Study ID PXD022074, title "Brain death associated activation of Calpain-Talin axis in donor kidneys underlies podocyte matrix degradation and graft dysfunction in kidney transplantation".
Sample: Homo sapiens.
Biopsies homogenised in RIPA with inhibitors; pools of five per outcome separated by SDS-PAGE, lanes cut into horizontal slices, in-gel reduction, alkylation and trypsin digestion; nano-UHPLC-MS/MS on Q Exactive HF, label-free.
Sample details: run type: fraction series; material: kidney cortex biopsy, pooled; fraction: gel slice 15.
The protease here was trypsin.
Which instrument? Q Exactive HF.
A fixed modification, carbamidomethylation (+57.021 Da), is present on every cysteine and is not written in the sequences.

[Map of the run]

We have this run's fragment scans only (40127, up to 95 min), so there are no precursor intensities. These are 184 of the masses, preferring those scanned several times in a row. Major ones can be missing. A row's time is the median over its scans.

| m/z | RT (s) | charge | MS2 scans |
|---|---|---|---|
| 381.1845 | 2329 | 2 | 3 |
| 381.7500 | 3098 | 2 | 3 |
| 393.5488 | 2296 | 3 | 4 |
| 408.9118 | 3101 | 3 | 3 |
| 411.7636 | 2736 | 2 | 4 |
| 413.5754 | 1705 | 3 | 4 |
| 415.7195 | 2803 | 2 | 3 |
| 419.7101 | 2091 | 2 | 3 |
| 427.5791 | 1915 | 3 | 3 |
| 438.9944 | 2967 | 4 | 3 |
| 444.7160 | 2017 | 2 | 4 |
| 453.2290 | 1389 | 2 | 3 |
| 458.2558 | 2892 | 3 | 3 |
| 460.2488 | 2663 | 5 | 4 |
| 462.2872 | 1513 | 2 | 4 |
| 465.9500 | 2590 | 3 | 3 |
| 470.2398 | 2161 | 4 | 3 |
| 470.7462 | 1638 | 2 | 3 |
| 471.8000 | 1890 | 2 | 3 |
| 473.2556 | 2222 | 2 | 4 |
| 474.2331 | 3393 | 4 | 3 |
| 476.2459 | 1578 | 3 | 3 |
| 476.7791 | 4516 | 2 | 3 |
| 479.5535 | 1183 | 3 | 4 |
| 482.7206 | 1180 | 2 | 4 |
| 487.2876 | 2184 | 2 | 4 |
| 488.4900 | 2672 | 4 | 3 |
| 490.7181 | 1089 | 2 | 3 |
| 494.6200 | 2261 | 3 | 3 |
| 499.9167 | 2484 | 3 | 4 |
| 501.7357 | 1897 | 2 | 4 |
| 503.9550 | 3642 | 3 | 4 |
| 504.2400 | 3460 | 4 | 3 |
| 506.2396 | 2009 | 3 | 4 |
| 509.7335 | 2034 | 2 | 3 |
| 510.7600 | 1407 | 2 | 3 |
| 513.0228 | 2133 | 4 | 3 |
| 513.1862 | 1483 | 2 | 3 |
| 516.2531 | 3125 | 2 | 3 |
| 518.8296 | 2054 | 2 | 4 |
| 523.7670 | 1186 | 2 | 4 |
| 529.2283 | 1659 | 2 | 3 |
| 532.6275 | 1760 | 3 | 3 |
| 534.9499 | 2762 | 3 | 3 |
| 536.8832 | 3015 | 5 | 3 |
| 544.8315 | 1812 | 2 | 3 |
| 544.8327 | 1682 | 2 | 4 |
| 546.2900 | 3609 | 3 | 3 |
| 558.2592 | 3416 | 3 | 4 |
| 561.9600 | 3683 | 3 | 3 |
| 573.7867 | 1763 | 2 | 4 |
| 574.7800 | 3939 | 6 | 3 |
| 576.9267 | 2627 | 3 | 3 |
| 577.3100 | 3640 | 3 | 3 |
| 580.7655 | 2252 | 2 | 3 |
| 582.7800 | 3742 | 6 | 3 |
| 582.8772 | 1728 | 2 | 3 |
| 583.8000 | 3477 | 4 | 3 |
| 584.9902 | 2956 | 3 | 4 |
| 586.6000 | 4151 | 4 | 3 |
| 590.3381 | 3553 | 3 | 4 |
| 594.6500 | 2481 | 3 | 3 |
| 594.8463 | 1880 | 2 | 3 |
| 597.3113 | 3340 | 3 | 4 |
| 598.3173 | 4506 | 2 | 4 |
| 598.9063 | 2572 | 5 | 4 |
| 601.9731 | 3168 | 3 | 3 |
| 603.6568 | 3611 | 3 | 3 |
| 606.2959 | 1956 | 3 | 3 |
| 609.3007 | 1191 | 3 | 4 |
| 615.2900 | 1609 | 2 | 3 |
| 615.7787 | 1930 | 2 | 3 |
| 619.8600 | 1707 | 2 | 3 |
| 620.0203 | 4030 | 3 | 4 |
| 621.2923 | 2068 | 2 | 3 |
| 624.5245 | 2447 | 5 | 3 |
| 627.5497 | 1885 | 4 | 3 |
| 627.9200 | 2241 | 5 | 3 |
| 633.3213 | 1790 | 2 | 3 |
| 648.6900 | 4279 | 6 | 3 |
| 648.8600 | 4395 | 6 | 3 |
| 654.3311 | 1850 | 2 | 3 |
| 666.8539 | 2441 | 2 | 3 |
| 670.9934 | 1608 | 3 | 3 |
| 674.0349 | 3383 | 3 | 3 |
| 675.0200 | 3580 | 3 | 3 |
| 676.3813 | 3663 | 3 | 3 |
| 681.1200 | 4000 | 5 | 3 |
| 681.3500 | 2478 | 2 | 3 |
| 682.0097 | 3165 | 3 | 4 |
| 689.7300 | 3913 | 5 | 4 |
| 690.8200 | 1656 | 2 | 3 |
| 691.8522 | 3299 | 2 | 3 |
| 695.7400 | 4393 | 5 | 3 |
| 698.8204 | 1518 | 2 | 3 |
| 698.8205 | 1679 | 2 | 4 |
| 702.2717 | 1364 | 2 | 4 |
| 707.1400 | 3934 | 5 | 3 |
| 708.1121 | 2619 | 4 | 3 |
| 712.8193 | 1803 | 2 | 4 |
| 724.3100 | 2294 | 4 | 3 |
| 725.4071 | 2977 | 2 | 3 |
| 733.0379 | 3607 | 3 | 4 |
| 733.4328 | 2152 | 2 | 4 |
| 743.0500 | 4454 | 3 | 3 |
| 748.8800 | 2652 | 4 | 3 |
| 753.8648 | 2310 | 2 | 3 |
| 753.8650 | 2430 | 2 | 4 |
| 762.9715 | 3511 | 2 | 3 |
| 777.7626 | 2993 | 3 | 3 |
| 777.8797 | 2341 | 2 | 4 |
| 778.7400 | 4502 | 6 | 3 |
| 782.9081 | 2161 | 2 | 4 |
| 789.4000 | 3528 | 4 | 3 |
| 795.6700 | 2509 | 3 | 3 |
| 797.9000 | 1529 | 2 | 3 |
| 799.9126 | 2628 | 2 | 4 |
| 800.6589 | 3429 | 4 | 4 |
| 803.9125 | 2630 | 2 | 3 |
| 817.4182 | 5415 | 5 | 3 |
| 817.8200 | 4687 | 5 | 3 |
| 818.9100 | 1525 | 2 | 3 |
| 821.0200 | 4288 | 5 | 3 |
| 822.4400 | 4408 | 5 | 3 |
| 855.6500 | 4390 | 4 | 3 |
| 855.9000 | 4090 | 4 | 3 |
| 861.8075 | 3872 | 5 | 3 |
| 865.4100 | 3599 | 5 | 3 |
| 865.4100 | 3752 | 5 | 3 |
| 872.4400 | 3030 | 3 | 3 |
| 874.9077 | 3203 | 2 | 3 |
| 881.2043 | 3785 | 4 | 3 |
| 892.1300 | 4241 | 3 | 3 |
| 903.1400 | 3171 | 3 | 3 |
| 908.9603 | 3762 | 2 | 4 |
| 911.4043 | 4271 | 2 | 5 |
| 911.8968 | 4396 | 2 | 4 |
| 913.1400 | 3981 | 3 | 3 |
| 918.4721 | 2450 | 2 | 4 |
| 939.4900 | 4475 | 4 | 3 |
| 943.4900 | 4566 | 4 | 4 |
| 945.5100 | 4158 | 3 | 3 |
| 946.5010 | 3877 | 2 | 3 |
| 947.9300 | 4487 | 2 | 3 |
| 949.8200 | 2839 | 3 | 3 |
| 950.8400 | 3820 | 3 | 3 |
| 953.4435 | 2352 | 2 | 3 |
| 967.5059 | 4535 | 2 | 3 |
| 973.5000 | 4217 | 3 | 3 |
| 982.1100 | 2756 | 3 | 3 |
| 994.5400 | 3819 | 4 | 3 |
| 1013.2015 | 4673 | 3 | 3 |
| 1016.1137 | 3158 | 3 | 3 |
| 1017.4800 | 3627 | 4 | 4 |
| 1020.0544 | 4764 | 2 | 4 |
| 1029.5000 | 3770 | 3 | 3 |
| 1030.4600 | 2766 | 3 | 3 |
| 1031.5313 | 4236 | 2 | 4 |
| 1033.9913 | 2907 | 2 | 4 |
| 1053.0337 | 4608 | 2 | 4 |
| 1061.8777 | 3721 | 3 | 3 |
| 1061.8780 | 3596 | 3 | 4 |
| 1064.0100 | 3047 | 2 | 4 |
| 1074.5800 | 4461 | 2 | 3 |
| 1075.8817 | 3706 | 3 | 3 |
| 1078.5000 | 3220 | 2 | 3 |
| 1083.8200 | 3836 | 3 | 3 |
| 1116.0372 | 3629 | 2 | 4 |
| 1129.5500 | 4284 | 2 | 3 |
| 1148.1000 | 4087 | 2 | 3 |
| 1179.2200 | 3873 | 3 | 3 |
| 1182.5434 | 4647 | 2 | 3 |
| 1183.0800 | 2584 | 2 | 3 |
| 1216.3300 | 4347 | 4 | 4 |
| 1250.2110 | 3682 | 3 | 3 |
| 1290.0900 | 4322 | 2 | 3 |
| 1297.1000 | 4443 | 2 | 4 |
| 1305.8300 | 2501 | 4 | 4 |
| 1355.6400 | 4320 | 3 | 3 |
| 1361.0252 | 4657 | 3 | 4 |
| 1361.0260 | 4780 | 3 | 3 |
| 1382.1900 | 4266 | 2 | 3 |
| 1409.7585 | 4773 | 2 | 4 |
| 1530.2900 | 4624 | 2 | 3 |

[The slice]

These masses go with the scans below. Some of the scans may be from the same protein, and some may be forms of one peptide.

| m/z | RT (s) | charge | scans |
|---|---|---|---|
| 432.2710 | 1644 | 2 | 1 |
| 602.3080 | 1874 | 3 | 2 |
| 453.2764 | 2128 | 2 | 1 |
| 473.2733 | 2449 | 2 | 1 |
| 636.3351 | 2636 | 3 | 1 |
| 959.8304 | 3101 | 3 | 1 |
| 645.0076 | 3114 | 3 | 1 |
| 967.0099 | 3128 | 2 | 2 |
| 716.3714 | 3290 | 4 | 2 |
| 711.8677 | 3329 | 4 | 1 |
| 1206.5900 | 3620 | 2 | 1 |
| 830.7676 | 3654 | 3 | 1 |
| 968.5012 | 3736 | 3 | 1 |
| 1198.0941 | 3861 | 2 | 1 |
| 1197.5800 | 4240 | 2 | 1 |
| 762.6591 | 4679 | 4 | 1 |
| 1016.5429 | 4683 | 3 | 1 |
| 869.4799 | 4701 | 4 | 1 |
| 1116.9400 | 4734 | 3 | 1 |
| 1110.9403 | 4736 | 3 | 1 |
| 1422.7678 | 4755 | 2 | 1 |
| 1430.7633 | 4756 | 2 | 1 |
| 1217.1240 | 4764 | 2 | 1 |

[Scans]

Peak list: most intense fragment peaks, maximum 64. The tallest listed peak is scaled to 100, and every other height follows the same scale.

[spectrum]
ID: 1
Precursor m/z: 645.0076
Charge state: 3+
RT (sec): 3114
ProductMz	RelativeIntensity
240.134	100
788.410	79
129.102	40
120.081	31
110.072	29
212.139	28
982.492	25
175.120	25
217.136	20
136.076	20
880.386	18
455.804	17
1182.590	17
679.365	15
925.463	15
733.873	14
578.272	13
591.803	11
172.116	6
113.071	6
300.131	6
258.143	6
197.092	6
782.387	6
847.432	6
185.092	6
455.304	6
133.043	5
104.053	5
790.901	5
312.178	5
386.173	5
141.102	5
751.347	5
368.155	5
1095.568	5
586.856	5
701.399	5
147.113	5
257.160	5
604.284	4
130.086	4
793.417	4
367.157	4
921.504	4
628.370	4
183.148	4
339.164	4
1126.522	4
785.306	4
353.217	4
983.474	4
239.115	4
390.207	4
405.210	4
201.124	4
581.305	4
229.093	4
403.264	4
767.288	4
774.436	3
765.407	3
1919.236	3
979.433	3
Fragment annotation:
m/z 175.120: y1+ +R
m/z 390.207: y4+ +SGA
m/z 578.272: y6+ +GM
m/z 788.410: y8+ +PI
m/z 925.463: y9+ +H
m/z 982.492: y10+ +G
m/z 1095.568: y11+ +L
m/z 1182.590: y12+ +S
m/z 591.803: y12++
m/z 733.873: y16++
m/z 790.901: y17++ +N
m/z 847.432: y18++ +I
m/z 240.134: b2+ +(+26)-VN
m/z 353.217: b3+ +I
m/z 581.305: b6+ +NGG
m/z 782.387: y17-NH3++
m/z 212.139: a2+
m/z 201.124: internal SL
m/z 229.093: internal NGG
m/z 258.143: internal AVS
m/z 300.131: internal NGGA
m/z 104.053: Imm-M
m/z 110.072: Imm-H
Best candidate: (+26)-VNINGGAVSLGHPIGMSGAR [0.85] or something else [0.15]

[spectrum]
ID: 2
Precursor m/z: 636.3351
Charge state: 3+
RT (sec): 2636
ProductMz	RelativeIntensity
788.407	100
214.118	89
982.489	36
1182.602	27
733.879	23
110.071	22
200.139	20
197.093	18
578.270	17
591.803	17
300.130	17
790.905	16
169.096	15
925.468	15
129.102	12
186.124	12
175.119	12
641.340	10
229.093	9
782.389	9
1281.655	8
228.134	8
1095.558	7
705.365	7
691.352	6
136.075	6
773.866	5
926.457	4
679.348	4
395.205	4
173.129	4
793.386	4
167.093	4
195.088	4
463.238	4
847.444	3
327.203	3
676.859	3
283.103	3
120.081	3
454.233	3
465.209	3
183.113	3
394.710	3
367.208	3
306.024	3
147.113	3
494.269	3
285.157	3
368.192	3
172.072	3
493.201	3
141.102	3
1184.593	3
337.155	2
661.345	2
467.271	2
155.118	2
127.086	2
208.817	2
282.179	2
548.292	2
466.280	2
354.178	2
Compared with scan 1, the neutral mass is about 26.02 Da lighter. Recurring here: scan 1's y8+, y9+, y10+, y12+, y12++, y16++, y17++ and y18++. Moved by the same mass: that scan's b2+ to 214.118, b3+ to 327.203.
Fragment annotation:
m/z 175.119: y1+ +R
m/z 578.270: y6+
m/z 691.352: y7+ +I
m/z 788.407: y8+ +P
m/z 394.710: y8++
m/z 925.468: y9+ +H
m/z 463.238: y9++
m/z 982.489: y10+ +G
m/z 548.292: y11++ +L
m/z 1182.602: y12+ +S
m/z 591.803: y12++
m/z 641.340: y13++ +V
m/z 676.859: y14++ +A
m/z 705.365: y15++ +G
m/z 733.879: y16++ +G
m/z 790.905: y17++ +N
m/z 847.444: y18++ +I
m/z 214.118: b2+ +VN
m/z 327.203: b3+ +I
m/z 454.233: y9-H2O++
m/z 782.389: y17-NH3++
m/z 197.093: b2-NH3+
m/z 186.124: a2+
m/z 167.093: internal GH-CO
m/z 172.072: internal NG
m/z 195.088: internal GH
m/z 200.139: internal NI-CO
m/z 228.134: internal NI
m/z 229.093: internal NGG
m/z 285.157: internal ING
m/z 300.130: internal NGGA
m/z 395.205: internal SLGH
m/z 110.071: Imm-H
Best candidate: VNINGGAVSLGHPIGMSGAR [0.99]

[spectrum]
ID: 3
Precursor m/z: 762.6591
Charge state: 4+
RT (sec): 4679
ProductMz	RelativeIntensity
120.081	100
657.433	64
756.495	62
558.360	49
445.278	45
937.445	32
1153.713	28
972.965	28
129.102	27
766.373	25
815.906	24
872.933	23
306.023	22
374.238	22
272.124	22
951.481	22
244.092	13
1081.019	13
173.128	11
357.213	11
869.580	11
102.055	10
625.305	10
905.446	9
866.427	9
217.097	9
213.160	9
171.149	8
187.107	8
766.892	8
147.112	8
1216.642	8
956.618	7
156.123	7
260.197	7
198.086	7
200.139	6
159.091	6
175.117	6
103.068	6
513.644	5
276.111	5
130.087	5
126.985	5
Fragment annotation:
m/z 147.112: y1+ +K
m/z 260.197: y2+ +I
m/z 374.238: y3+ +N
m/z 445.278: y4+ +A
m/z 558.360: y5+ +L
m/z 657.433: y6+ +V
m/z 756.495: y7+ +V
m/z 869.580: y8+ +L
m/z 956.618: y9+ +S
m/z 272.124: b3+ +DVG
m/z 1216.642: b11+
m/z 766.373: b13++ +WE
m/z 815.906: b14++ +V
m/z 872.933: b15++ +N
m/z 937.445: b16++ +E
m/z 625.305: b16+++
m/z 972.965: b17++ +A
m/z 129.102: y1-H2O+
m/z 130.087: y1-NH3+
m/z 357.213: y3-NH3+
m/z 1081.019: b19-H2O++
m/z 187.107: a2+
m/z 213.160: internal LV
m/z 244.092: internal NE
m/z 102.055: Imm-E
m/z 120.081: Imm-F
m/z 159.091: Imm-W
Best candidate: DVGLKKEDIAM(ox)WEVNEAFSLVVLANIK [0.99]

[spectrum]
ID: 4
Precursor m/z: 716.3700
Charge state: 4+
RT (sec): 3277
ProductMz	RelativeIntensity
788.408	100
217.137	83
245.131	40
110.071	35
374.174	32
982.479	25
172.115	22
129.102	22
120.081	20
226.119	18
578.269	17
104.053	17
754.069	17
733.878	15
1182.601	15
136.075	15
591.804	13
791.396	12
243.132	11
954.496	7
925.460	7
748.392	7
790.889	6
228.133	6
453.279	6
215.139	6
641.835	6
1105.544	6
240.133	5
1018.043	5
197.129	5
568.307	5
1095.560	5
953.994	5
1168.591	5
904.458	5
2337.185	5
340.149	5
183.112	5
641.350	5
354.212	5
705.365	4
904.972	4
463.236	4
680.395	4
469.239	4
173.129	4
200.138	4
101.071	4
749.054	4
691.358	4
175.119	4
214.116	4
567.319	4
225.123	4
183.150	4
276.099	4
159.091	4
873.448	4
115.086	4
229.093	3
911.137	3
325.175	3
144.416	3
Fragment annotation:
m/z 175.119: y1+ +R
m/z 578.269: y6+
m/z 691.358: y7+ +I
m/z 788.408: y8+ +P
m/z 925.460: y9+ +H
m/z 463.236: y9++
m/z 982.479: y10+ +G
m/z 1095.560: y11+ +L
m/z 1182.601: y12+ +S
m/z 591.804: y12++
m/z 705.365: y15++ +GAV
m/z 733.878: y16++ +G
m/z 790.889: y17++ +N
m/z 904.458: y19++ +NI
m/z 953.994: y20++ +V
m/z 1018.043: y21++ +K
m/z 754.069: y23+++ +PQ
m/z 245.131: b2+ +ML
m/z 374.174: b3+ +E
m/z 1168.591: b10+
m/z 641.350: b11++ +I
m/z 469.239: b4-H2O+
m/z 217.137: a2+
m/z 954.496: parent+++
m/z 200.138: internal NI-CO
m/z 214.116: internal VN
m/z 215.139: internal LE-CO
m/z 225.123: internal LE-H2O
m/z 226.119: internal PQ
m/z 228.133: internal NI
m/z 229.093: internal NGG
m/z 243.132: internal LE
m/z 276.099: internal GMS
m/z 354.212: internal PQK
m/z 453.279: internal PQKV
m/z 567.319: internal PQKVN
m/z 101.071: Imm-Q
m/z 104.053: Imm-M
m/z 110.071: Imm-H
m/z 791.396: y17++ isotope
Best candidate: MLEIDPQKVNINGGAVSLGHPIGMSGAR selected as M+1 [0.45] or MLEIDPQ(deam)KVNINGGAVSLGHPIGMSGAR [0.40] or something else [0.15]
Deamidation and a 13C precursor both add about 1 Da.

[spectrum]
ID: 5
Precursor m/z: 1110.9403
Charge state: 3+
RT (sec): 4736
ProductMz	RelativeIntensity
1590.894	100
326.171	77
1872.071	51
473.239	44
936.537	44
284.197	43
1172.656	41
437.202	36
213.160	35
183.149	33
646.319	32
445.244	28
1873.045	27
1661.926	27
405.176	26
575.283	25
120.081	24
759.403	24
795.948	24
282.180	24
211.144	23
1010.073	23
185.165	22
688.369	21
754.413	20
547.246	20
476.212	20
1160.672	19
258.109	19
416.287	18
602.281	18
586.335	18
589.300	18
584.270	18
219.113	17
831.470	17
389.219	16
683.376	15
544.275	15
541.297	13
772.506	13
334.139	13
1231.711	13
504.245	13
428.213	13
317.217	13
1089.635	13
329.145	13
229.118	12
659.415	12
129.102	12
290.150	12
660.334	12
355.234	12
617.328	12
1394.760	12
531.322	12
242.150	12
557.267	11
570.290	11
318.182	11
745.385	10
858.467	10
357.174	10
Fragment annotation:
m/z 317.217: y3+ +GLK
m/z 416.287: y4+ +V
m/z 659.415: y6+ +KD
m/z 1089.635: y10+
m/z 1160.672: y11+ +A
m/z 1231.711: y12+ +A
m/z 1394.760: y13+ +Y
m/z 1590.894: y15+ +PV
m/z 795.948: y15++
m/z 1661.926: y16+ +A
m/z 831.470: y16++
m/z 1872.071: y18+ +PI
m/z 936.537: y18++
m/z 1010.073: y19++ +F
m/z 1172.656: y22++ +PID
m/z 213.160: b2+ +IV
m/z 284.197: b3+ +A
m/z 617.328: b6+ +FAD
m/z 688.369: b7+ +A
m/z 759.403: b8+ +A
m/z 858.467: b9+ +V
m/z 129.102: y1-H2O+
m/z 185.165: a2+
m/z 183.149: internal PI-CO
m/z 211.144: internal PI
m/z 219.113: internal AF
m/z 229.118: internal VE
m/z 242.150: internal AAV
m/z 258.109: internal ADA
m/z 282.180: internal PIA
m/z 290.150: internal AFA
m/z 318.182: internal VAF
m/z 326.171: internal VEP
m/z 329.145: internal ADAA
m/z 334.139: internal FAD
m/z 357.174: internal DAAV
m/z 389.219: internal VAFA
m/z 405.176: internal AFAD
m/z 473.239: internal PIDF
m/z 570.290: internal PIDFP
m/z 589.300: internal PVYAAS
m/z 683.376: internal PIDFPI
m/z 120.081: Imm-F
Best candidate: IVAFADAAVEPIDFPIAPVYAASMVLKDVGLK [0.99]

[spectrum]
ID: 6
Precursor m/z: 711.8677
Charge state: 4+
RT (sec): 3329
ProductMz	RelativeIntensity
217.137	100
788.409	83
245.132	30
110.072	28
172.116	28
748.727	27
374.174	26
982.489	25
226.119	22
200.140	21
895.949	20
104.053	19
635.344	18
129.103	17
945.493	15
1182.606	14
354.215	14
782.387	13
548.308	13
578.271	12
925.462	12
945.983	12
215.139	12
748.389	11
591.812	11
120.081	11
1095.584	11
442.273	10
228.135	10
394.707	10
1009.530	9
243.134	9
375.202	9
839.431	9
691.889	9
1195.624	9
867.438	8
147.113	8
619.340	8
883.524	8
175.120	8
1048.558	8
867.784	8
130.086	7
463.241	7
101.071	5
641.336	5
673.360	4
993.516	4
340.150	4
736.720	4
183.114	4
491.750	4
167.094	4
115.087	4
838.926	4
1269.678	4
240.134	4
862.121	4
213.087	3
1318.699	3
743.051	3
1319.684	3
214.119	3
Against scan 2, this peptide measures about 937.46 Da heavier. The peaks in common include scan 2's y6+, y8+, y8++, y9+, y9++, y10+, y12+ and y12++.
Fragment annotation:
m/z 175.120: y1+ +R
m/z 578.271: y6+
m/z 788.409: y8+ +PI
m/z 394.707: y8++
m/z 925.462: y9+ +H
m/z 463.241: y9++
m/z 982.489: y10+ +G
m/z 491.750: y10++
m/z 1095.584: y11+ +L
m/z 1182.606: y12+ +S
m/z 591.812: y12++
m/z 838.926: y18++
m/z 895.949: y19++ +N
m/z 945.493: y20++ +V
m/z 1009.530: y21++ +K
m/z 673.360: y21+++
m/z 748.389: y23+++ +PQ
m/z 867.438: y26+++ +EID
m/z 245.132: b2+ +ML
m/z 374.174: b3+ +E
m/z 641.336: b11++
m/z 782.387: b15++
m/z 217.137: a2+
m/z 200.140: internal NI-CO
m/z 213.087: internal DP
m/z 214.119: internal VN
m/z 215.139: internal LE-CO
m/z 226.119: internal PQ
m/z 228.135: internal NI
m/z 243.134: internal LE
m/z 354.215: internal PQK
m/z 101.071: Imm-Q
m/z 104.053: Imm-M
m/z 110.072: Imm-H
m/z 748.727: y23+++ isotope
Best candidate: MLEIDPQKVNIN(-nh3)GGAVSLGHPIGMSGAR [0.70] or something else [0.30]

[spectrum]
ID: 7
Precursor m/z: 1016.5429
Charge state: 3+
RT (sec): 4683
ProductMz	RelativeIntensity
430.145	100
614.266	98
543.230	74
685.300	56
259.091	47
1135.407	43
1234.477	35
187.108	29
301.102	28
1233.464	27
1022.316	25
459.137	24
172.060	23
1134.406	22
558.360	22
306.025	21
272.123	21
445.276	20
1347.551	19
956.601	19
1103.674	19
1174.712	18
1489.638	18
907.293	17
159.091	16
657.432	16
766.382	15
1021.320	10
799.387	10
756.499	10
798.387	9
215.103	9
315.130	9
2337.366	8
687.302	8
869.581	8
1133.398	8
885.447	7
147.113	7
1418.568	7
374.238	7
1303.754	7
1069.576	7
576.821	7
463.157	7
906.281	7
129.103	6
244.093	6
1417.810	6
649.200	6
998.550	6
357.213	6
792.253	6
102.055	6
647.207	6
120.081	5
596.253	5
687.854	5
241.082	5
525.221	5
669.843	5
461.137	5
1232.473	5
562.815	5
Same neutral mass as scan 3, in a different charge state and at about the same time. Shared peaks include scan 3's y1+, y3+, y4+, y5+, y6+, y7+, y8+ and y9+.
Fragment annotation:
m/z 147.113: y1+ +K
m/z 374.238: y3+ +NI
m/z 445.276: y4+ +A
m/z 558.360: y5+ +L
m/z 657.432: y6+ +V
m/z 756.499: y7+ +V
m/z 869.581: y8+ +L
m/z 956.601: y9+ +S
m/z 1103.674: y10+ +F
m/z 1174.712: y11+ +A
m/z 1303.754: y12+ +E
m/z 1417.810: y13+ +N
m/z 215.103: b2+ +DV
m/z 272.123: b3+ +G
m/z 998.550: b9+
m/z 1069.576: b10+ +A
m/z 766.382: b13++ +M(ox)WE
m/z 129.103: y1-H2O+
m/z 357.213: y3-NH3+
m/z 187.108: a2+
m/z 315.130: internal NEA
m/z 102.055: Imm-E
m/z 120.081: Imm-F
m/z 159.091: Imm-W
Best candidate: DVGLKKEDIAM(ox)WEVNEAFSLVVLANIK [0.99]

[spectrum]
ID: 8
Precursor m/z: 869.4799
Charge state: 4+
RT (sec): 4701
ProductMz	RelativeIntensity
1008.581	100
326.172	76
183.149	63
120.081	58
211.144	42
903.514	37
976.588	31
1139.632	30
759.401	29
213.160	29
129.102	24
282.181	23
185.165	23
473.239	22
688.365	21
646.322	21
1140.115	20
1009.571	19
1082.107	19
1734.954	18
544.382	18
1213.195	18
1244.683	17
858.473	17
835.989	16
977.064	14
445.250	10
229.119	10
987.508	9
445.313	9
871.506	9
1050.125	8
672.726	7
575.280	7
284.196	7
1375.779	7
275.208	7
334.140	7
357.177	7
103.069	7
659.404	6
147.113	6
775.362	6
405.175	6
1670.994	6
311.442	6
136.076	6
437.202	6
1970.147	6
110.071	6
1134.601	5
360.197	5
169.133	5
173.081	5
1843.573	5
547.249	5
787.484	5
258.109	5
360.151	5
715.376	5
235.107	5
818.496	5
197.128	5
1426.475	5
Relative to scan 5, the neutral mass is about 144.09 Da heavier. The peaks in common include scan 5's b2+, b3+, b7+, b8+ and b9+. Moved by the same mass, divided by the ion's charge: that scan's y12+ to 1375.779 (y13+ here), y15+ to 1734.954 (y16+ here), y16++ to 903.514 (y17++ here), y18++ to 1008.581 (y19++ here), y19++ to 1082.107 (y20++ here).
Fragment annotation:
m/z 147.113: y1+ +K
m/z 275.208: y2+ +K
m/z 445.313: y4+ +GL
m/z 544.382: y5+ +V
m/z 659.404: y6+ +D
m/z 1375.779: y13+
m/z 1734.954: y16+ +PVY
m/z 903.514: y17++ +A
m/z 1008.581: y19++ +PI
m/z 672.726: y19+++
m/z 1082.107: y20++ +F
m/z 1139.632: y21++ +D
m/z 1244.683: y23++ +PI
m/z 213.160: b2+ +IV
m/z 284.196: b3+ +A
m/z 688.365: b7+
m/z 759.401: b8+ +A
m/z 858.473: b9+ +V
m/z 987.508: b10+ +E
m/z 129.102: y1-H2O+
m/z 976.588: y19-CH4SO++
m/z 185.165: a2+
m/z 169.133: internal PV-CO
m/z 183.149: internal PI-CO
m/z 197.128: internal PV
m/z 211.144: internal PI
m/z 229.119: internal VE
m/z 235.107: internal YA
m/z 258.109: internal ADA
m/z 282.181: internal PIA
m/z 326.172: internal VEP
m/z 334.140: internal FAD
m/z 357.177: internal DAAV
m/z 360.197: internal M(ox)VL
m/z 405.175: internal AFAD
m/z 473.239: internal PIDF
m/z 120.081: Imm-F
m/z 136.076: Imm-Y
Best candidate: IVAFADAAVEPIDFPIAPVYAASM(ox)VLKDVGLKK [0.99]

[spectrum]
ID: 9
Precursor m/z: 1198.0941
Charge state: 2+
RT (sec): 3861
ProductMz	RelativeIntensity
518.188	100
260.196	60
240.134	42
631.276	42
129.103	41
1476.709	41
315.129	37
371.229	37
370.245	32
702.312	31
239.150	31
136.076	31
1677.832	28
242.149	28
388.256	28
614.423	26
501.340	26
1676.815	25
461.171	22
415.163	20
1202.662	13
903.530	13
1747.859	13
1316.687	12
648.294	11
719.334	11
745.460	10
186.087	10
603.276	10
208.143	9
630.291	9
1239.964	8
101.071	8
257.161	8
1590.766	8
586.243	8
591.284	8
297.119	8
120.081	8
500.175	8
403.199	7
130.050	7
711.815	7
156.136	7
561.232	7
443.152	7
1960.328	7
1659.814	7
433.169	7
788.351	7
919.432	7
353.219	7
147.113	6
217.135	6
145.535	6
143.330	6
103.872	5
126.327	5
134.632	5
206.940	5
Fragment annotation:
m/z 260.196: y2+ +KL
m/z 388.256: y3+ +Q
m/z 501.340: y4+ +I
m/z 614.423: y5+ +L
m/z 745.460: y6+ +M
m/z 903.530: y8+ +SA
m/z 1202.662: y13+
m/z 1316.687: y14+ +N
m/z 1476.709: y15+ +C
m/z 1676.815: y17+ +SI
m/z 1747.859: y18+ +A
m/z 186.087: b2+ +QG
m/z 315.129: b3+ +E
m/z 648.294: b6+ +YGL
m/z 719.334: b7+ +A
m/z 370.245: y3-H2O+
m/z 371.229: y3-NH3+
m/z 1659.814: y17-NH3+
m/z 297.119: b3-H2O+
m/z 461.171: b4-NH3+
m/z 518.188: b5-NH3+
m/z 630.291: b6-H2O+
m/z 631.276: b6-NH3+
m/z 702.312: b7-NH3+
m/z 788.351: b8-H2O+
m/z 101.071: a1+
m/z 242.149: internal IQ
m/z 257.161: internal QK
m/z 403.199: internal SAML
m/z 136.076: Imm-Y
m/z 1677.832: y17+ isotope
Best candidate: QGEYGLASICNGGGGASAMLIQKL [0.99]

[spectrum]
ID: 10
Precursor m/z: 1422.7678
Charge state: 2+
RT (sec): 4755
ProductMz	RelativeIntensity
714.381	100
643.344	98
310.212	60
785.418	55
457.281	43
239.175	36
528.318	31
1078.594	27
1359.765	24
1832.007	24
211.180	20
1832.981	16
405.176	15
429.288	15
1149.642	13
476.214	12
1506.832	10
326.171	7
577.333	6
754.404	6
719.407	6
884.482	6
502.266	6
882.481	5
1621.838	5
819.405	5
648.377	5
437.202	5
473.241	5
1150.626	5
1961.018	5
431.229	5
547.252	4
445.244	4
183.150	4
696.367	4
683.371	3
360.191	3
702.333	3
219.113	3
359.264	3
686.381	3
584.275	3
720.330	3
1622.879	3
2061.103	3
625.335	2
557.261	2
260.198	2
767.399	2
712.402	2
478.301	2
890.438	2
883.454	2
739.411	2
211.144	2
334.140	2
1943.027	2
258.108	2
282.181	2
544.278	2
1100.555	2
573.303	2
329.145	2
Fragment annotation:
m/z 260.198: y2+ +LK
m/z 359.264: y3+ +V
m/z 577.333: y5+ +SM
m/z 648.377: y6+ +A
m/z 719.407: y7+ +A
m/z 882.481: y8+ +Y
m/z 1078.594: y10+ +PV
m/z 1149.642: y11+ +A
m/z 1359.765: y13+ +PI
m/z 1506.832: y14+ +F
m/z 1621.838: y15+ +D
m/z 1832.007: y17+ +PI
m/z 1961.018: y18+ +E
m/z 239.175: b2+ +(+26)-IV
m/z 310.212: b3+ +A
m/z 457.281: b4+ +F
m/z 528.318: b5+ +A
m/z 643.344: b6+ +D
m/z 714.381: b7+ +A
m/z 785.418: b8+ +A
m/z 884.482: b9+ +V
m/z 1943.027: y18-H2O+
m/z 625.335: b6-H2O+
m/z 696.367: b7-H2O+
m/z 767.399: b8-H2O+
m/z 211.180: a2+
m/z 429.288: a4+
m/z 686.381: a7+
m/z 183.150: internal PI-CO
m/z 211.144: internal PI
m/z 219.113: internal AF
m/z 258.108: internal ADA
m/z 282.181: internal PIA
m/z 326.171: internal VEP
m/z 329.145: internal ADAA
m/z 334.140: internal FAD
m/z 360.191: internal PVY
m/z 405.176: internal AFAD
m/z 431.229: internal APVY
m/z 473.241: internal PIDF
m/z 478.301: internal PIAPV
m/z 502.266: internal PVYAA
m/z 683.371: internal PIDFPI
Best candidate: (+26)-IVAFADAAVEPIDFPIAPVYAASMVLK [0.90]

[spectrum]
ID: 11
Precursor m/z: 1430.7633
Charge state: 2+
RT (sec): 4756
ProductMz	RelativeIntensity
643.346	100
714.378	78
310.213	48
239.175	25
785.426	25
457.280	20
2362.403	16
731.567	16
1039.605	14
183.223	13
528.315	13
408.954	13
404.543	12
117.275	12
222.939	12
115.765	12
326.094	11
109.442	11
Fragment annotation:
m/z 239.175: b2+ +(+26)-IV
m/z 310.213: b3+ +A
m/z 457.280: b4+ +F
m/z 528.315: b5+ +A
m/z 643.346: b6+ +D
m/z 714.378: b7+ +A
m/z 785.426: b8+ +A
Best candidate: (+26)-IVAFADAAVEPIDFPIAPVYAASM(ox)VLK [0.35] or something else [0.65]

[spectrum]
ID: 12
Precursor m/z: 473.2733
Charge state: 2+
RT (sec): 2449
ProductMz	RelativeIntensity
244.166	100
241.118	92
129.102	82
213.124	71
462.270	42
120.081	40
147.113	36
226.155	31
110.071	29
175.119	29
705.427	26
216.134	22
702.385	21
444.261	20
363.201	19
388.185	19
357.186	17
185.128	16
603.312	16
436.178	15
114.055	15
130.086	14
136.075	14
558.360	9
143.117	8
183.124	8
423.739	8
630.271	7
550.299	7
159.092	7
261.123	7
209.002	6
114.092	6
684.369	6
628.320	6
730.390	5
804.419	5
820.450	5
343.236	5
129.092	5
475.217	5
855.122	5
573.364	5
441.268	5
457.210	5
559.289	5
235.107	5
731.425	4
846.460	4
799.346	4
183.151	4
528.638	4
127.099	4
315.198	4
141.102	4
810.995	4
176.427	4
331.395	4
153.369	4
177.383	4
Fragment annotation:
m/z 147.113: y1+ +K
m/z 244.166: y2+ +P
m/z 343.236: y3+ +V
m/z 558.360: y5+ +SK
m/z 705.427: y6+ +F
m/z 820.450: y7+ +D
m/z 241.118: b2+ +(+26)-VD
m/z 388.185: b3+ +F
m/z 475.217: b4+ +S
m/z 603.312: b5+ +K
m/z 702.385: b6+ +V
m/z 129.102: y1-H2O+
m/z 130.086: y1-NH3+
m/z 226.155: y2-H2O+
m/z 457.210: b4-H2O+
m/z 684.369: b6-H2O+
m/z 213.124: a2+
m/z 216.134: internal SK
m/z 235.107: internal FS
m/z 363.201: internal FSK
m/z 462.270: internal FSKV
m/z 120.081: Imm-F
Best candidate: (+26)-VDFSKVPK [0.85] or something else [0.15]

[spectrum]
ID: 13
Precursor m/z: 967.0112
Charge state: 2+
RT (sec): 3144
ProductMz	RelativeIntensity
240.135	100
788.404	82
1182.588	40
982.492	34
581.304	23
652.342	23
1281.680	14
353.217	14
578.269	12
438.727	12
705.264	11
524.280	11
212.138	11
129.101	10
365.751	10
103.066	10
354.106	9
Fragment annotation:
m/z 578.269: y6+
m/z 788.404: y8+ +PI
m/z 982.492: y10+ +GH
m/z 1182.588: y12+ +SL
m/z 1281.680: y13+ +V
m/z 240.135: b2+ +(+26)-VN
m/z 353.217: b3+ +I
m/z 524.280: b5+ +NG
m/z 581.304: b6+ +G
m/z 652.342: b7+ +A
m/z 212.138: a2+
Best candidate: (+26)-VNINGGAVSLGHPIGMSGAR [0.40] or something else [0.60]

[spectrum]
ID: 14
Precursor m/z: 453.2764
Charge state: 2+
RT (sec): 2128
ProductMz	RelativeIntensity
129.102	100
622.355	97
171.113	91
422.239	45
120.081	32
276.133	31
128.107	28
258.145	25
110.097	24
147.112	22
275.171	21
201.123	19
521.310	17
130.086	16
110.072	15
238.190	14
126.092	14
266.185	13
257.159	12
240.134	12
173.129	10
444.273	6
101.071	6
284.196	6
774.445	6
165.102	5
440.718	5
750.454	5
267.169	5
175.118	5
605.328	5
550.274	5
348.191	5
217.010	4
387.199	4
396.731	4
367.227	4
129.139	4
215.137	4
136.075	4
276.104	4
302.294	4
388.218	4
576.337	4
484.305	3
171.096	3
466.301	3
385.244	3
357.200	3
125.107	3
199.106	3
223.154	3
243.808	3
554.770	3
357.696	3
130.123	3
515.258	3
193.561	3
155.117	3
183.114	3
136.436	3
Fragment annotation:
m/z 147.112: y1+ +K
m/z 275.171: y2+ +Q
m/z 422.239: y3+ +F
m/z 521.310: y4+ +V
m/z 622.355: y5+ +T
m/z 750.454: y6+ +K
m/z 284.196: b2+ +(ac)-LK
m/z 385.244: b3+ +T
m/z 129.102: y1-H2O+
m/z 130.086: y1-NH3+
m/z 257.159: y2-H2O+
m/z 258.145: y2-NH3+
m/z 605.328: y5-NH3+
m/z 266.185: b2-H2O+
m/z 267.169: b2-NH3+
m/z 466.301: b4-H2O+
m/z 128.107: a1+
m/z 444.273: parent-H2O++
m/z 173.129: internal TV-CO
m/z 183.114: internal TV-H2O
m/z 201.123: internal TV
m/z 276.133: internal FQ
m/z 348.191: internal TVF
m/z 101.071: Imm-Q
m/z 120.081: Imm-F
Best candidate: (ac)-LKTVFQK [0.85] or something else [0.15]

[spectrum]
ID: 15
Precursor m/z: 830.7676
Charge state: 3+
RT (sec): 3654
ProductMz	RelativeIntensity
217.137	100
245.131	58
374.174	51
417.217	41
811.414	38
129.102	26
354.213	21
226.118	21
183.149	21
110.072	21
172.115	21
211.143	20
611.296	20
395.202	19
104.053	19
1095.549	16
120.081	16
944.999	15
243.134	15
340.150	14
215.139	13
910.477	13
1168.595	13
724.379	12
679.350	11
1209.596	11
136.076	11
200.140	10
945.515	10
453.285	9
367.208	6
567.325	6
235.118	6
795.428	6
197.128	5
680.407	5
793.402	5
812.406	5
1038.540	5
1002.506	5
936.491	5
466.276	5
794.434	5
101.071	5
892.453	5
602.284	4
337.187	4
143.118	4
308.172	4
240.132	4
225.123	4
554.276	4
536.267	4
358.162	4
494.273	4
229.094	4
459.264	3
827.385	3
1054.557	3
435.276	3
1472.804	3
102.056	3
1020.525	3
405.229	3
Fragment annotation:
m/z 417.217: y4+
m/z 554.276: y5+ +H
m/z 611.296: y6+ +G
m/z 724.379: y7+ +L
m/z 811.414: y8+ +S
m/z 910.477: y9+ +V
m/z 1038.540: y11+ +GA
m/z 1095.549: y12+ +G
m/z 1209.596: y13+ +N
m/z 944.999: y19++
m/z 1002.506: y20++ +D
m/z 245.131: b2+ +ML
m/z 374.174: b3+ +E
m/z 602.284: b5+ +ID
m/z 827.385: b7+ +PQ
m/z 1054.557: b9+ +KV
m/z 1168.595: b10+ +N
m/z 793.402: y8-H2O+
m/z 892.453: y9-H2O+
m/z 1020.525: y11-H2O+
m/z 936.491: y19-NH3++
m/z 217.137: a2+
m/z 183.149: internal PI-CO
m/z 211.143: internal PI
m/z 215.139: internal LE-CO
m/z 225.123: internal LE-H2O
m/z 226.118: internal PQ
m/z 229.094: internal NGG
m/z 235.118: internal HP
m/z 243.134: internal LE
m/z 308.172: internal LGH
m/z 340.150: internal EID-H2O
m/z 354.213: internal PQK
m/z 358.162: internal EID
m/z 395.202: internal SLGH
m/z 567.325: internal PQKVN
m/z 680.407: internal PQKVNI
m/z 101.071: Imm-Q
m/z 102.056: Imm-E
m/z 104.053: Imm-M
m/z 110.072: Imm-H
Best candidate: MLEIDPQKVNINGGAVSLGHPIGM [0.99]

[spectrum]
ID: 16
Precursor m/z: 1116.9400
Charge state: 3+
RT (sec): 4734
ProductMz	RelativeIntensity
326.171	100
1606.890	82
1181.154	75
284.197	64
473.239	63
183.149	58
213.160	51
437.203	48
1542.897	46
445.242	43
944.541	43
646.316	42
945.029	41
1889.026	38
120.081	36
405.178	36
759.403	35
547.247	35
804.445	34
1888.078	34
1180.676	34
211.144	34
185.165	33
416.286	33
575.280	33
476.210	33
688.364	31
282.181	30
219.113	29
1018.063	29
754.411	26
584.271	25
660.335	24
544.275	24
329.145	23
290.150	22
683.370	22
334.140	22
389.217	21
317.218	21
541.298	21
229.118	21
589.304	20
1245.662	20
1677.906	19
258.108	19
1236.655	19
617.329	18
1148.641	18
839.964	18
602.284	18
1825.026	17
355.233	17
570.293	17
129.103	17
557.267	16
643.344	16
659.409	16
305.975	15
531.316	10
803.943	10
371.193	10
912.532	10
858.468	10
Fragment annotation:
m/z 317.218: y3+ +GLK
m/z 416.286: y4+ +V
m/z 531.316: y5+ +D
m/z 659.409: y6+ +K
m/z 1606.890: y15+
m/z 803.943: y15++
m/z 1677.906: y16+ +A
m/z 1888.078: y18+ +PI
m/z 944.541: y18++
m/z 1018.063: y19++ +F
m/z 213.160: b2+ +IV
m/z 284.197: b3+ +A
m/z 617.329: b6+ +FAD
m/z 688.364: b7+ +A
m/z 759.403: b8+ +A
m/z 858.468: b9+ +V
m/z 129.103: y1-H2O+
m/z 1542.897: y15-CH4SO+
m/z 912.532: y18-CH4SO++
m/z 1236.655: y23-NH3++
m/z 185.165: a2+
m/z 258.108: internal ADA
m/z 282.181: internal PIA
m/z 290.150: internal AFA
m/z 326.171: internal VEP
m/z 329.145: internal ADAA
m/z 334.140: internal FAD
m/z 371.193: internal AAVE
m/z 389.217: internal VAFA
m/z 405.178: internal AFAD
m/z 473.239: internal PIDF
m/z 570.293: internal PIDFP
m/z 120.081: Imm-F
m/z 804.445: y15++ isotope
Best candidate: IVAFADAAVEPIDFPIAPVYAASM(ox)VLKDVGLK selected as M+2 [0.90]

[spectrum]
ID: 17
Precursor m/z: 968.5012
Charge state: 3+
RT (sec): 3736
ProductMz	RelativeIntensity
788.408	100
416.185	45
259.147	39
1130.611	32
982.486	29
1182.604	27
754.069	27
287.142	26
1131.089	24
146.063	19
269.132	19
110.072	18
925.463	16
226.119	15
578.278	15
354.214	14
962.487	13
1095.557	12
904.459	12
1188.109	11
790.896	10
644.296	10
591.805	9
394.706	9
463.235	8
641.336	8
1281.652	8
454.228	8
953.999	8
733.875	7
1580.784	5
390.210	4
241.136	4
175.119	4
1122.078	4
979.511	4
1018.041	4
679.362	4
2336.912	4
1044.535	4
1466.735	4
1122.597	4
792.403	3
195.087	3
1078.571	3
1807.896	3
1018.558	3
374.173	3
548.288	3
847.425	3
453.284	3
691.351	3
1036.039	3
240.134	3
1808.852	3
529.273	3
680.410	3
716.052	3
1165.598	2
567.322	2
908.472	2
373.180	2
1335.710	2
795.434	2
Relative to scan 1, this peptide measures about 970.48 Da heavier. Recurring here: scan 1's y8+, y9+, y10+, y11+, y12+, y12++, y16++ and y17++.
Fragment annotation:
m/z 175.119: y1+ +R
m/z 390.210: y4+ +SGA
m/z 578.278: y6+ +GM
m/z 691.351: y7+ +I
m/z 788.408: y8+ +P
m/z 394.706: y8++
m/z 925.463: y9+ +H
m/z 463.235: y9++
m/z 982.486: y10+ +G
m/z 1095.557: y11+ +L
m/z 548.288: y11++
m/z 1182.604: y12+ +S
m/z 591.805: y12++
m/z 1281.652: y13+ +V
m/z 641.336: y13++
m/z 1466.735: y16+ +GGA
m/z 733.875: y16++
m/z 1580.784: y17+ +N
m/z 790.896: y17++
m/z 1807.896: y19+ +NI
m/z 904.459: y19++
m/z 953.999: y20++ +V
m/z 1018.041: y21++ +K
m/z 1130.611: y23++ +PQ
m/z 1188.109: y24++ +D
m/z 287.142: b2+ +(+26)-M(ox)L
m/z 416.185: b3+ +E
m/z 529.273: b4+ +I
m/z 644.296: b5+ +D
m/z 373.180: y4-NH3+
m/z 454.228: y9-H2O++
m/z 1165.598: y12-NH3+
m/z 1122.078: y23-NH3++
m/z 269.132: b2-H2O+
m/z 1078.571: b9-H2O+
m/z 146.063: a1+
m/z 259.147: a2+
m/z 962.487: parent-H2O+++
m/z 195.087: internal GH
m/z 226.119: internal PQ
m/z 354.214: internal PQK
m/z 453.284: internal PQKV
m/z 567.322: internal PQKVN
m/z 680.410: internal PQKVNI
m/z 110.072: Imm-H
Best candidate: (+26)-M(ox)LEIDPQKVNINGGAVSLGHPIGMSGAR [0.90]

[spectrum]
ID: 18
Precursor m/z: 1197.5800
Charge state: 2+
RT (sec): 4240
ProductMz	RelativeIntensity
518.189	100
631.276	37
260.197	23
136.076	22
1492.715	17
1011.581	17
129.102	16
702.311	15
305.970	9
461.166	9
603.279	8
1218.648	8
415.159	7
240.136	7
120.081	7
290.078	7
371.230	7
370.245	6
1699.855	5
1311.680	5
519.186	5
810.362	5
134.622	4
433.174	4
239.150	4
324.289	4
Fragment annotation:
m/z 260.197: y2+ +KL
m/z 1218.648: y13+
m/z 1492.715: y15+ +CN
m/z 461.166: b4+
m/z 518.189: b5+ +G
m/z 631.276: b6+ +L
m/z 702.311: b7+ +A
m/z 370.245: y3-H2O+
m/z 371.230: y3-NH3+
m/z 433.174: a4+
m/z 603.279: a6+
m/z 136.076: Imm-Y
Best candidate: (pyro)-QGEYGLASICNGGGGASAM(ox)LIQKL [0.90]

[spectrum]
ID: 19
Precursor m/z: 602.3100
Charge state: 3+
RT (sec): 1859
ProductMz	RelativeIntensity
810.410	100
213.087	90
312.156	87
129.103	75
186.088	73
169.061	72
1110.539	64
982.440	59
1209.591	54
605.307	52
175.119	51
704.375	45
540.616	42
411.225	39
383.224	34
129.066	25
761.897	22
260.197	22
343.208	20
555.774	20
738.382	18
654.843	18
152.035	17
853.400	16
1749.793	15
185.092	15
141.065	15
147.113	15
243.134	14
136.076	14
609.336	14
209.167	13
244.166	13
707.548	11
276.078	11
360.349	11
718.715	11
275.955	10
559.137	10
Fragment annotation:
m/z 175.119: y1+ +R
m/z 609.336: y4+ +E(me)YK
m/z 738.382: y5+ +E
m/z 853.400: y6+ +D
m/z 982.440: y7+ +E
m/z 1110.539: y8+ +K
m/z 555.774: y8++
m/z 1209.591: y9+ +V
m/z 605.307: y9++
m/z 654.843: y10++ +V
m/z 704.375: y11++ +V
m/z 761.897: y12++ +D
m/z 810.410: y13++ +P
m/z 540.616: y13+++
m/z 186.088: b2+ +GQ
m/z 169.061: b2-NH3+
m/z 185.092: internal PD-CO
m/z 213.087: internal PD
m/z 312.156: internal PDV
m/z 411.225: internal PDVV
m/z 136.076: Imm-Y
Best candidate: GQPDVVVKEDEE(me)YKR [0.60] or GQPDVVVKEDEEYK(me)R [0.25] or something else [0.15]
Same sequence; the site is what is uncertain.

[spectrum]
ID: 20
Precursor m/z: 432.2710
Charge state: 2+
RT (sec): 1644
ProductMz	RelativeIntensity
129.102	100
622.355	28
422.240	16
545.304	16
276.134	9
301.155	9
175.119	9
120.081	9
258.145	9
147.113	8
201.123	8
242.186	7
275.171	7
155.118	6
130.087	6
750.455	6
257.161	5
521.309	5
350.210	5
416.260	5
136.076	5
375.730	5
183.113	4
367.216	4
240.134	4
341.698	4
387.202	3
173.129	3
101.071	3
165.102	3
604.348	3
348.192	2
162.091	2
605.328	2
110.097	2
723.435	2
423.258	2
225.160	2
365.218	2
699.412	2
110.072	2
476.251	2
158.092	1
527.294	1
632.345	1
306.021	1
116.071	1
Against scan 14, the neutral mass is about 42.01 Da lighter. The peaks in common include scan 14's y1+, y2+, y3+, y4+, y5+ and y6+. Moved by the same mass: scan 14's b2+ to 242.186.
Fragment annotation:
m/z 147.113: y1+ +K
m/z 275.171: y2+ +Q
m/z 422.240: y3+ +F
m/z 521.309: y4+ +V
m/z 622.355: y5+ +T
m/z 750.455: y6+ +K
m/z 375.730: y6++
m/z 242.186: b2+ +LK
m/z 129.102: y1-H2O+
m/z 130.087: y1-NH3+
m/z 257.161: y2-H2O+
m/z 258.145: y2-NH3+
m/z 604.348: y5-H2O+
m/z 605.328: y5-NH3+
m/z 367.216: y6-NH3++
m/z 225.160: b2-NH3+
m/z 350.210: b6-H2O++
m/z 348.192: internal TVF
m/z 476.251: internal TVFQ
m/z 101.071: Imm-Q
m/z 120.081: Imm-F
Best candidate: LKTVFQK [0.99]

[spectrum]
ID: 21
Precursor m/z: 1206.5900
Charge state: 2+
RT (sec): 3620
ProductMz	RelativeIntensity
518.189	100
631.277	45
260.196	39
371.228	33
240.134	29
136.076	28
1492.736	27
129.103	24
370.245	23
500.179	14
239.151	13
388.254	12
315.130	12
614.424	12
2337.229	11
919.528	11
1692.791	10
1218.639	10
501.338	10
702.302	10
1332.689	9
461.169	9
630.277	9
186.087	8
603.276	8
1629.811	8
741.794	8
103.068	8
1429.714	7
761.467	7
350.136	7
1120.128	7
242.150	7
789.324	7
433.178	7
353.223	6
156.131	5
Fragment annotation:
m/z 260.196: y2+ +KL
m/z 388.254: y3+ +Q
m/z 501.338: y4+ +I
m/z 614.424: y5+ +L
m/z 761.467: y6+ +M(ox)
m/z 919.528: y8+ +SA
m/z 1218.639: y13+
m/z 1332.689: y14+ +N
m/z 1492.736: y15+ +C
m/z 186.087: b2+ +QG
m/z 315.130: b3+ +E
m/z 370.245: y3-H2O+
m/z 371.228: y3-NH3+
m/z 461.169: b4-NH3+
m/z 518.189: b5-NH3+
m/z 631.277: b6-NH3+
m/z 702.302: b7-NH3+
m/z 242.150: internal IQ
m/z 350.136: internal GEY
m/z 136.076: Imm-Y
Best candidate: QGEYGLASICNGGGGASAM(ox)LIQKL selected as M+1 [0.90]

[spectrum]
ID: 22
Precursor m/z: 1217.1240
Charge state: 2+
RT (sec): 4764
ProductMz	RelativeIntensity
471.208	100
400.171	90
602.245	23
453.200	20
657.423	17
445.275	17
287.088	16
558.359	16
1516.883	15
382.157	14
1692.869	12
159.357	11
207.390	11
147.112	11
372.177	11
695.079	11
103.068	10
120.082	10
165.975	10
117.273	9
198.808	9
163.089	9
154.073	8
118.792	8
Fragment annotation:
m/z 147.112: y1+ +K
m/z 445.275: y4+ +ANI
m/z 558.359: y5+ +L
m/z 657.423: y6+ +V
m/z 1516.883: y14+
m/z 287.088: b2+ +(ac)-ED
m/z 400.171: b3+ +I
m/z 471.208: b4+ +A
m/z 602.245: b5+ +M
m/z 382.157: b3-H2O+
m/z 453.200: b4-H2O+
m/z 372.177: a3+
m/z 120.082: Imm-F
Best candidate: (ac)-EDIAMWEVNEAFSLVVLANIK [0.40] or something else [0.60]

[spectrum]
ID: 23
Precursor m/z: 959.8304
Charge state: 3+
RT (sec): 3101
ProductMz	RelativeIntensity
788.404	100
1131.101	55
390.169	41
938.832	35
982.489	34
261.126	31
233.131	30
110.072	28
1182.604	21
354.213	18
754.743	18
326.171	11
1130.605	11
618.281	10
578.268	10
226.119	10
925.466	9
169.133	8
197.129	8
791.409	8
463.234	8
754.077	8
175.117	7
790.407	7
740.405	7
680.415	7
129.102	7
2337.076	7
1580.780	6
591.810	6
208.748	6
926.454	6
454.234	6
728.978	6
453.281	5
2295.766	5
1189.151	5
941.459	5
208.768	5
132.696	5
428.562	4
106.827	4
Against scan 17, this peptide measures about 26.01 Da lighter. The peaks in common include that scan's y8+, y9+, y9++, y10+, y12+, y12++, y17+ and y23++. Shifted by that mass: that scan's b2+ to 261.126, b3+ to 390.169, b5+ to 618.281.
Fragment annotation:
m/z 175.117: y1+ +R
m/z 578.268: y6+
m/z 788.404: y8+ +PI
m/z 925.466: y9+ +H
m/z 463.234: y9++
m/z 982.489: y10+ +G
m/z 1182.604: y12+ +SL
m/z 591.810: y12++
m/z 1580.780: y17+
m/z 1130.605: y23++
m/z 261.126: b2+ +M(ox)L
m/z 390.169: b3+ +E
m/z 618.281: b5+ +ID
m/z 454.234: y9-H2O++
m/z 197.129: b2-CH4SO+
m/z 326.171: b3-CH4SO+
m/z 790.407: b15-NH3++
m/z 233.131: a2+
m/z 226.119: internal PQ
m/z 354.213: internal PQK
m/z 453.281: internal PQKV
m/z 110.072: Imm-H
Best candidate: M(ox)LEIDPQKVNINGGAVSLGHPIGMSGAR [0.90]

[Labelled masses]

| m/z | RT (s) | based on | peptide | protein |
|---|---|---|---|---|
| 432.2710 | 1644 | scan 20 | LKTVFQK | ACAT1 |
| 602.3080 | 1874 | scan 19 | GQPDVVVKEDEE(me)YKR (site uncertain) | ACAT1 |
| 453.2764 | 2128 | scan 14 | (ac)-LKTVFQK | ACAT1 |
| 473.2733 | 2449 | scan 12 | (+26)-VDFSKVPK | ACAT1 |
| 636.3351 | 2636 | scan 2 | VNINGGAVSLGHPIGMSGAR | ACAT1 |
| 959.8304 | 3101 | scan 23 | M(ox)LEIDPQKVNINGGAVSLGHPIGMSGAR | ACAT1 |
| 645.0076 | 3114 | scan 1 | (+26)-VNINGGAVSLGHPIGMSGAR | ACAT1 |
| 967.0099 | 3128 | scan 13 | (+26)-VNINGGAVSLGHPIGMSGAR (only a guess) | ACAT1, if the peptide is right |
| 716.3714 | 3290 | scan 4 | MLEIDPQKVNINGGAVSLGHPIGMSGAR selected as M+1 (uncertain) | ACAT1 |
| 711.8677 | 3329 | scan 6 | MLEIDPQKVNIN(-nh3)GGAVSLGHPIGMSGAR (uncertain) | ACAT1, if the peptide is right |
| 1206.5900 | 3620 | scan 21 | QGEYGLASICNGGGGASAM(ox)LIQKL selected as M+1 | ACAT1 |
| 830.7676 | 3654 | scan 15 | MLEIDPQKVNINGGAVSLGHPIGM | ACAT1 |
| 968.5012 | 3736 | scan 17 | (+26)-M(ox)LEIDPQKVNINGGAVSLGHPIGMSGAR | ACAT1 |
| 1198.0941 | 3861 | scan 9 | QGEYGLASICNGGGGASAMLIQKL | ACAT1 |
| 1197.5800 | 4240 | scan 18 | (pyro)-QGEYGLASICNGGGGASAM(ox)LIQKL | ACAT1 |
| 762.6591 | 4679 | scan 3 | DVGLKKEDIAM(ox)WEVNEAFSLVVLANIK | ACAT1 |
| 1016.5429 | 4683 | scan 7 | DVGLKKEDIAM(ox)WEVNEAFSLVVLANIK | ACAT1 |
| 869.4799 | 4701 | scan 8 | IVAFADAAVEPIDFPIAPVYAASM(ox)VLKDVGLKK | ACAT1 |
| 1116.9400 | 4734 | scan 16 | IVAFADAAVEPIDFPIAPVYAASM(ox)VLKDVGLK selected as M+2 | ACAT1 |
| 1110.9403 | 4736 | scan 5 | IVAFADAAVEPIDFPIAPVYAASMVLKDVGLK | ACAT1 |
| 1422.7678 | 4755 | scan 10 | (+26)-IVAFADAAVEPIDFPIAPVYAASMVLK | ACAT1 |
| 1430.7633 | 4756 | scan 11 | (+26)-IVAFADAAVEPIDFPIAPVYAASM(ox)VLK (only a guess) | ACAT1, if the peptide is right |
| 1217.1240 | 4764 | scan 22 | (ac)-EDIAMWEVNEAFSLVVLANIK (only a guess) | ACAT1, if the peptide is right |

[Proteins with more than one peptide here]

- Scans 1, 2, 3, 4, 5, 7, 8, 9, 10, 12, 14, 15, 16, 17, 18, 19, 20, 21 and 23: 11 peptides of Acetyl-CoA acetyltransferase, mitochondrial (ACAT1, P24752). These scans cover residues 244-273, 312-393 and 404-427 of its 427 residues. Scans 6, 11, 13 and 22 may belong here too.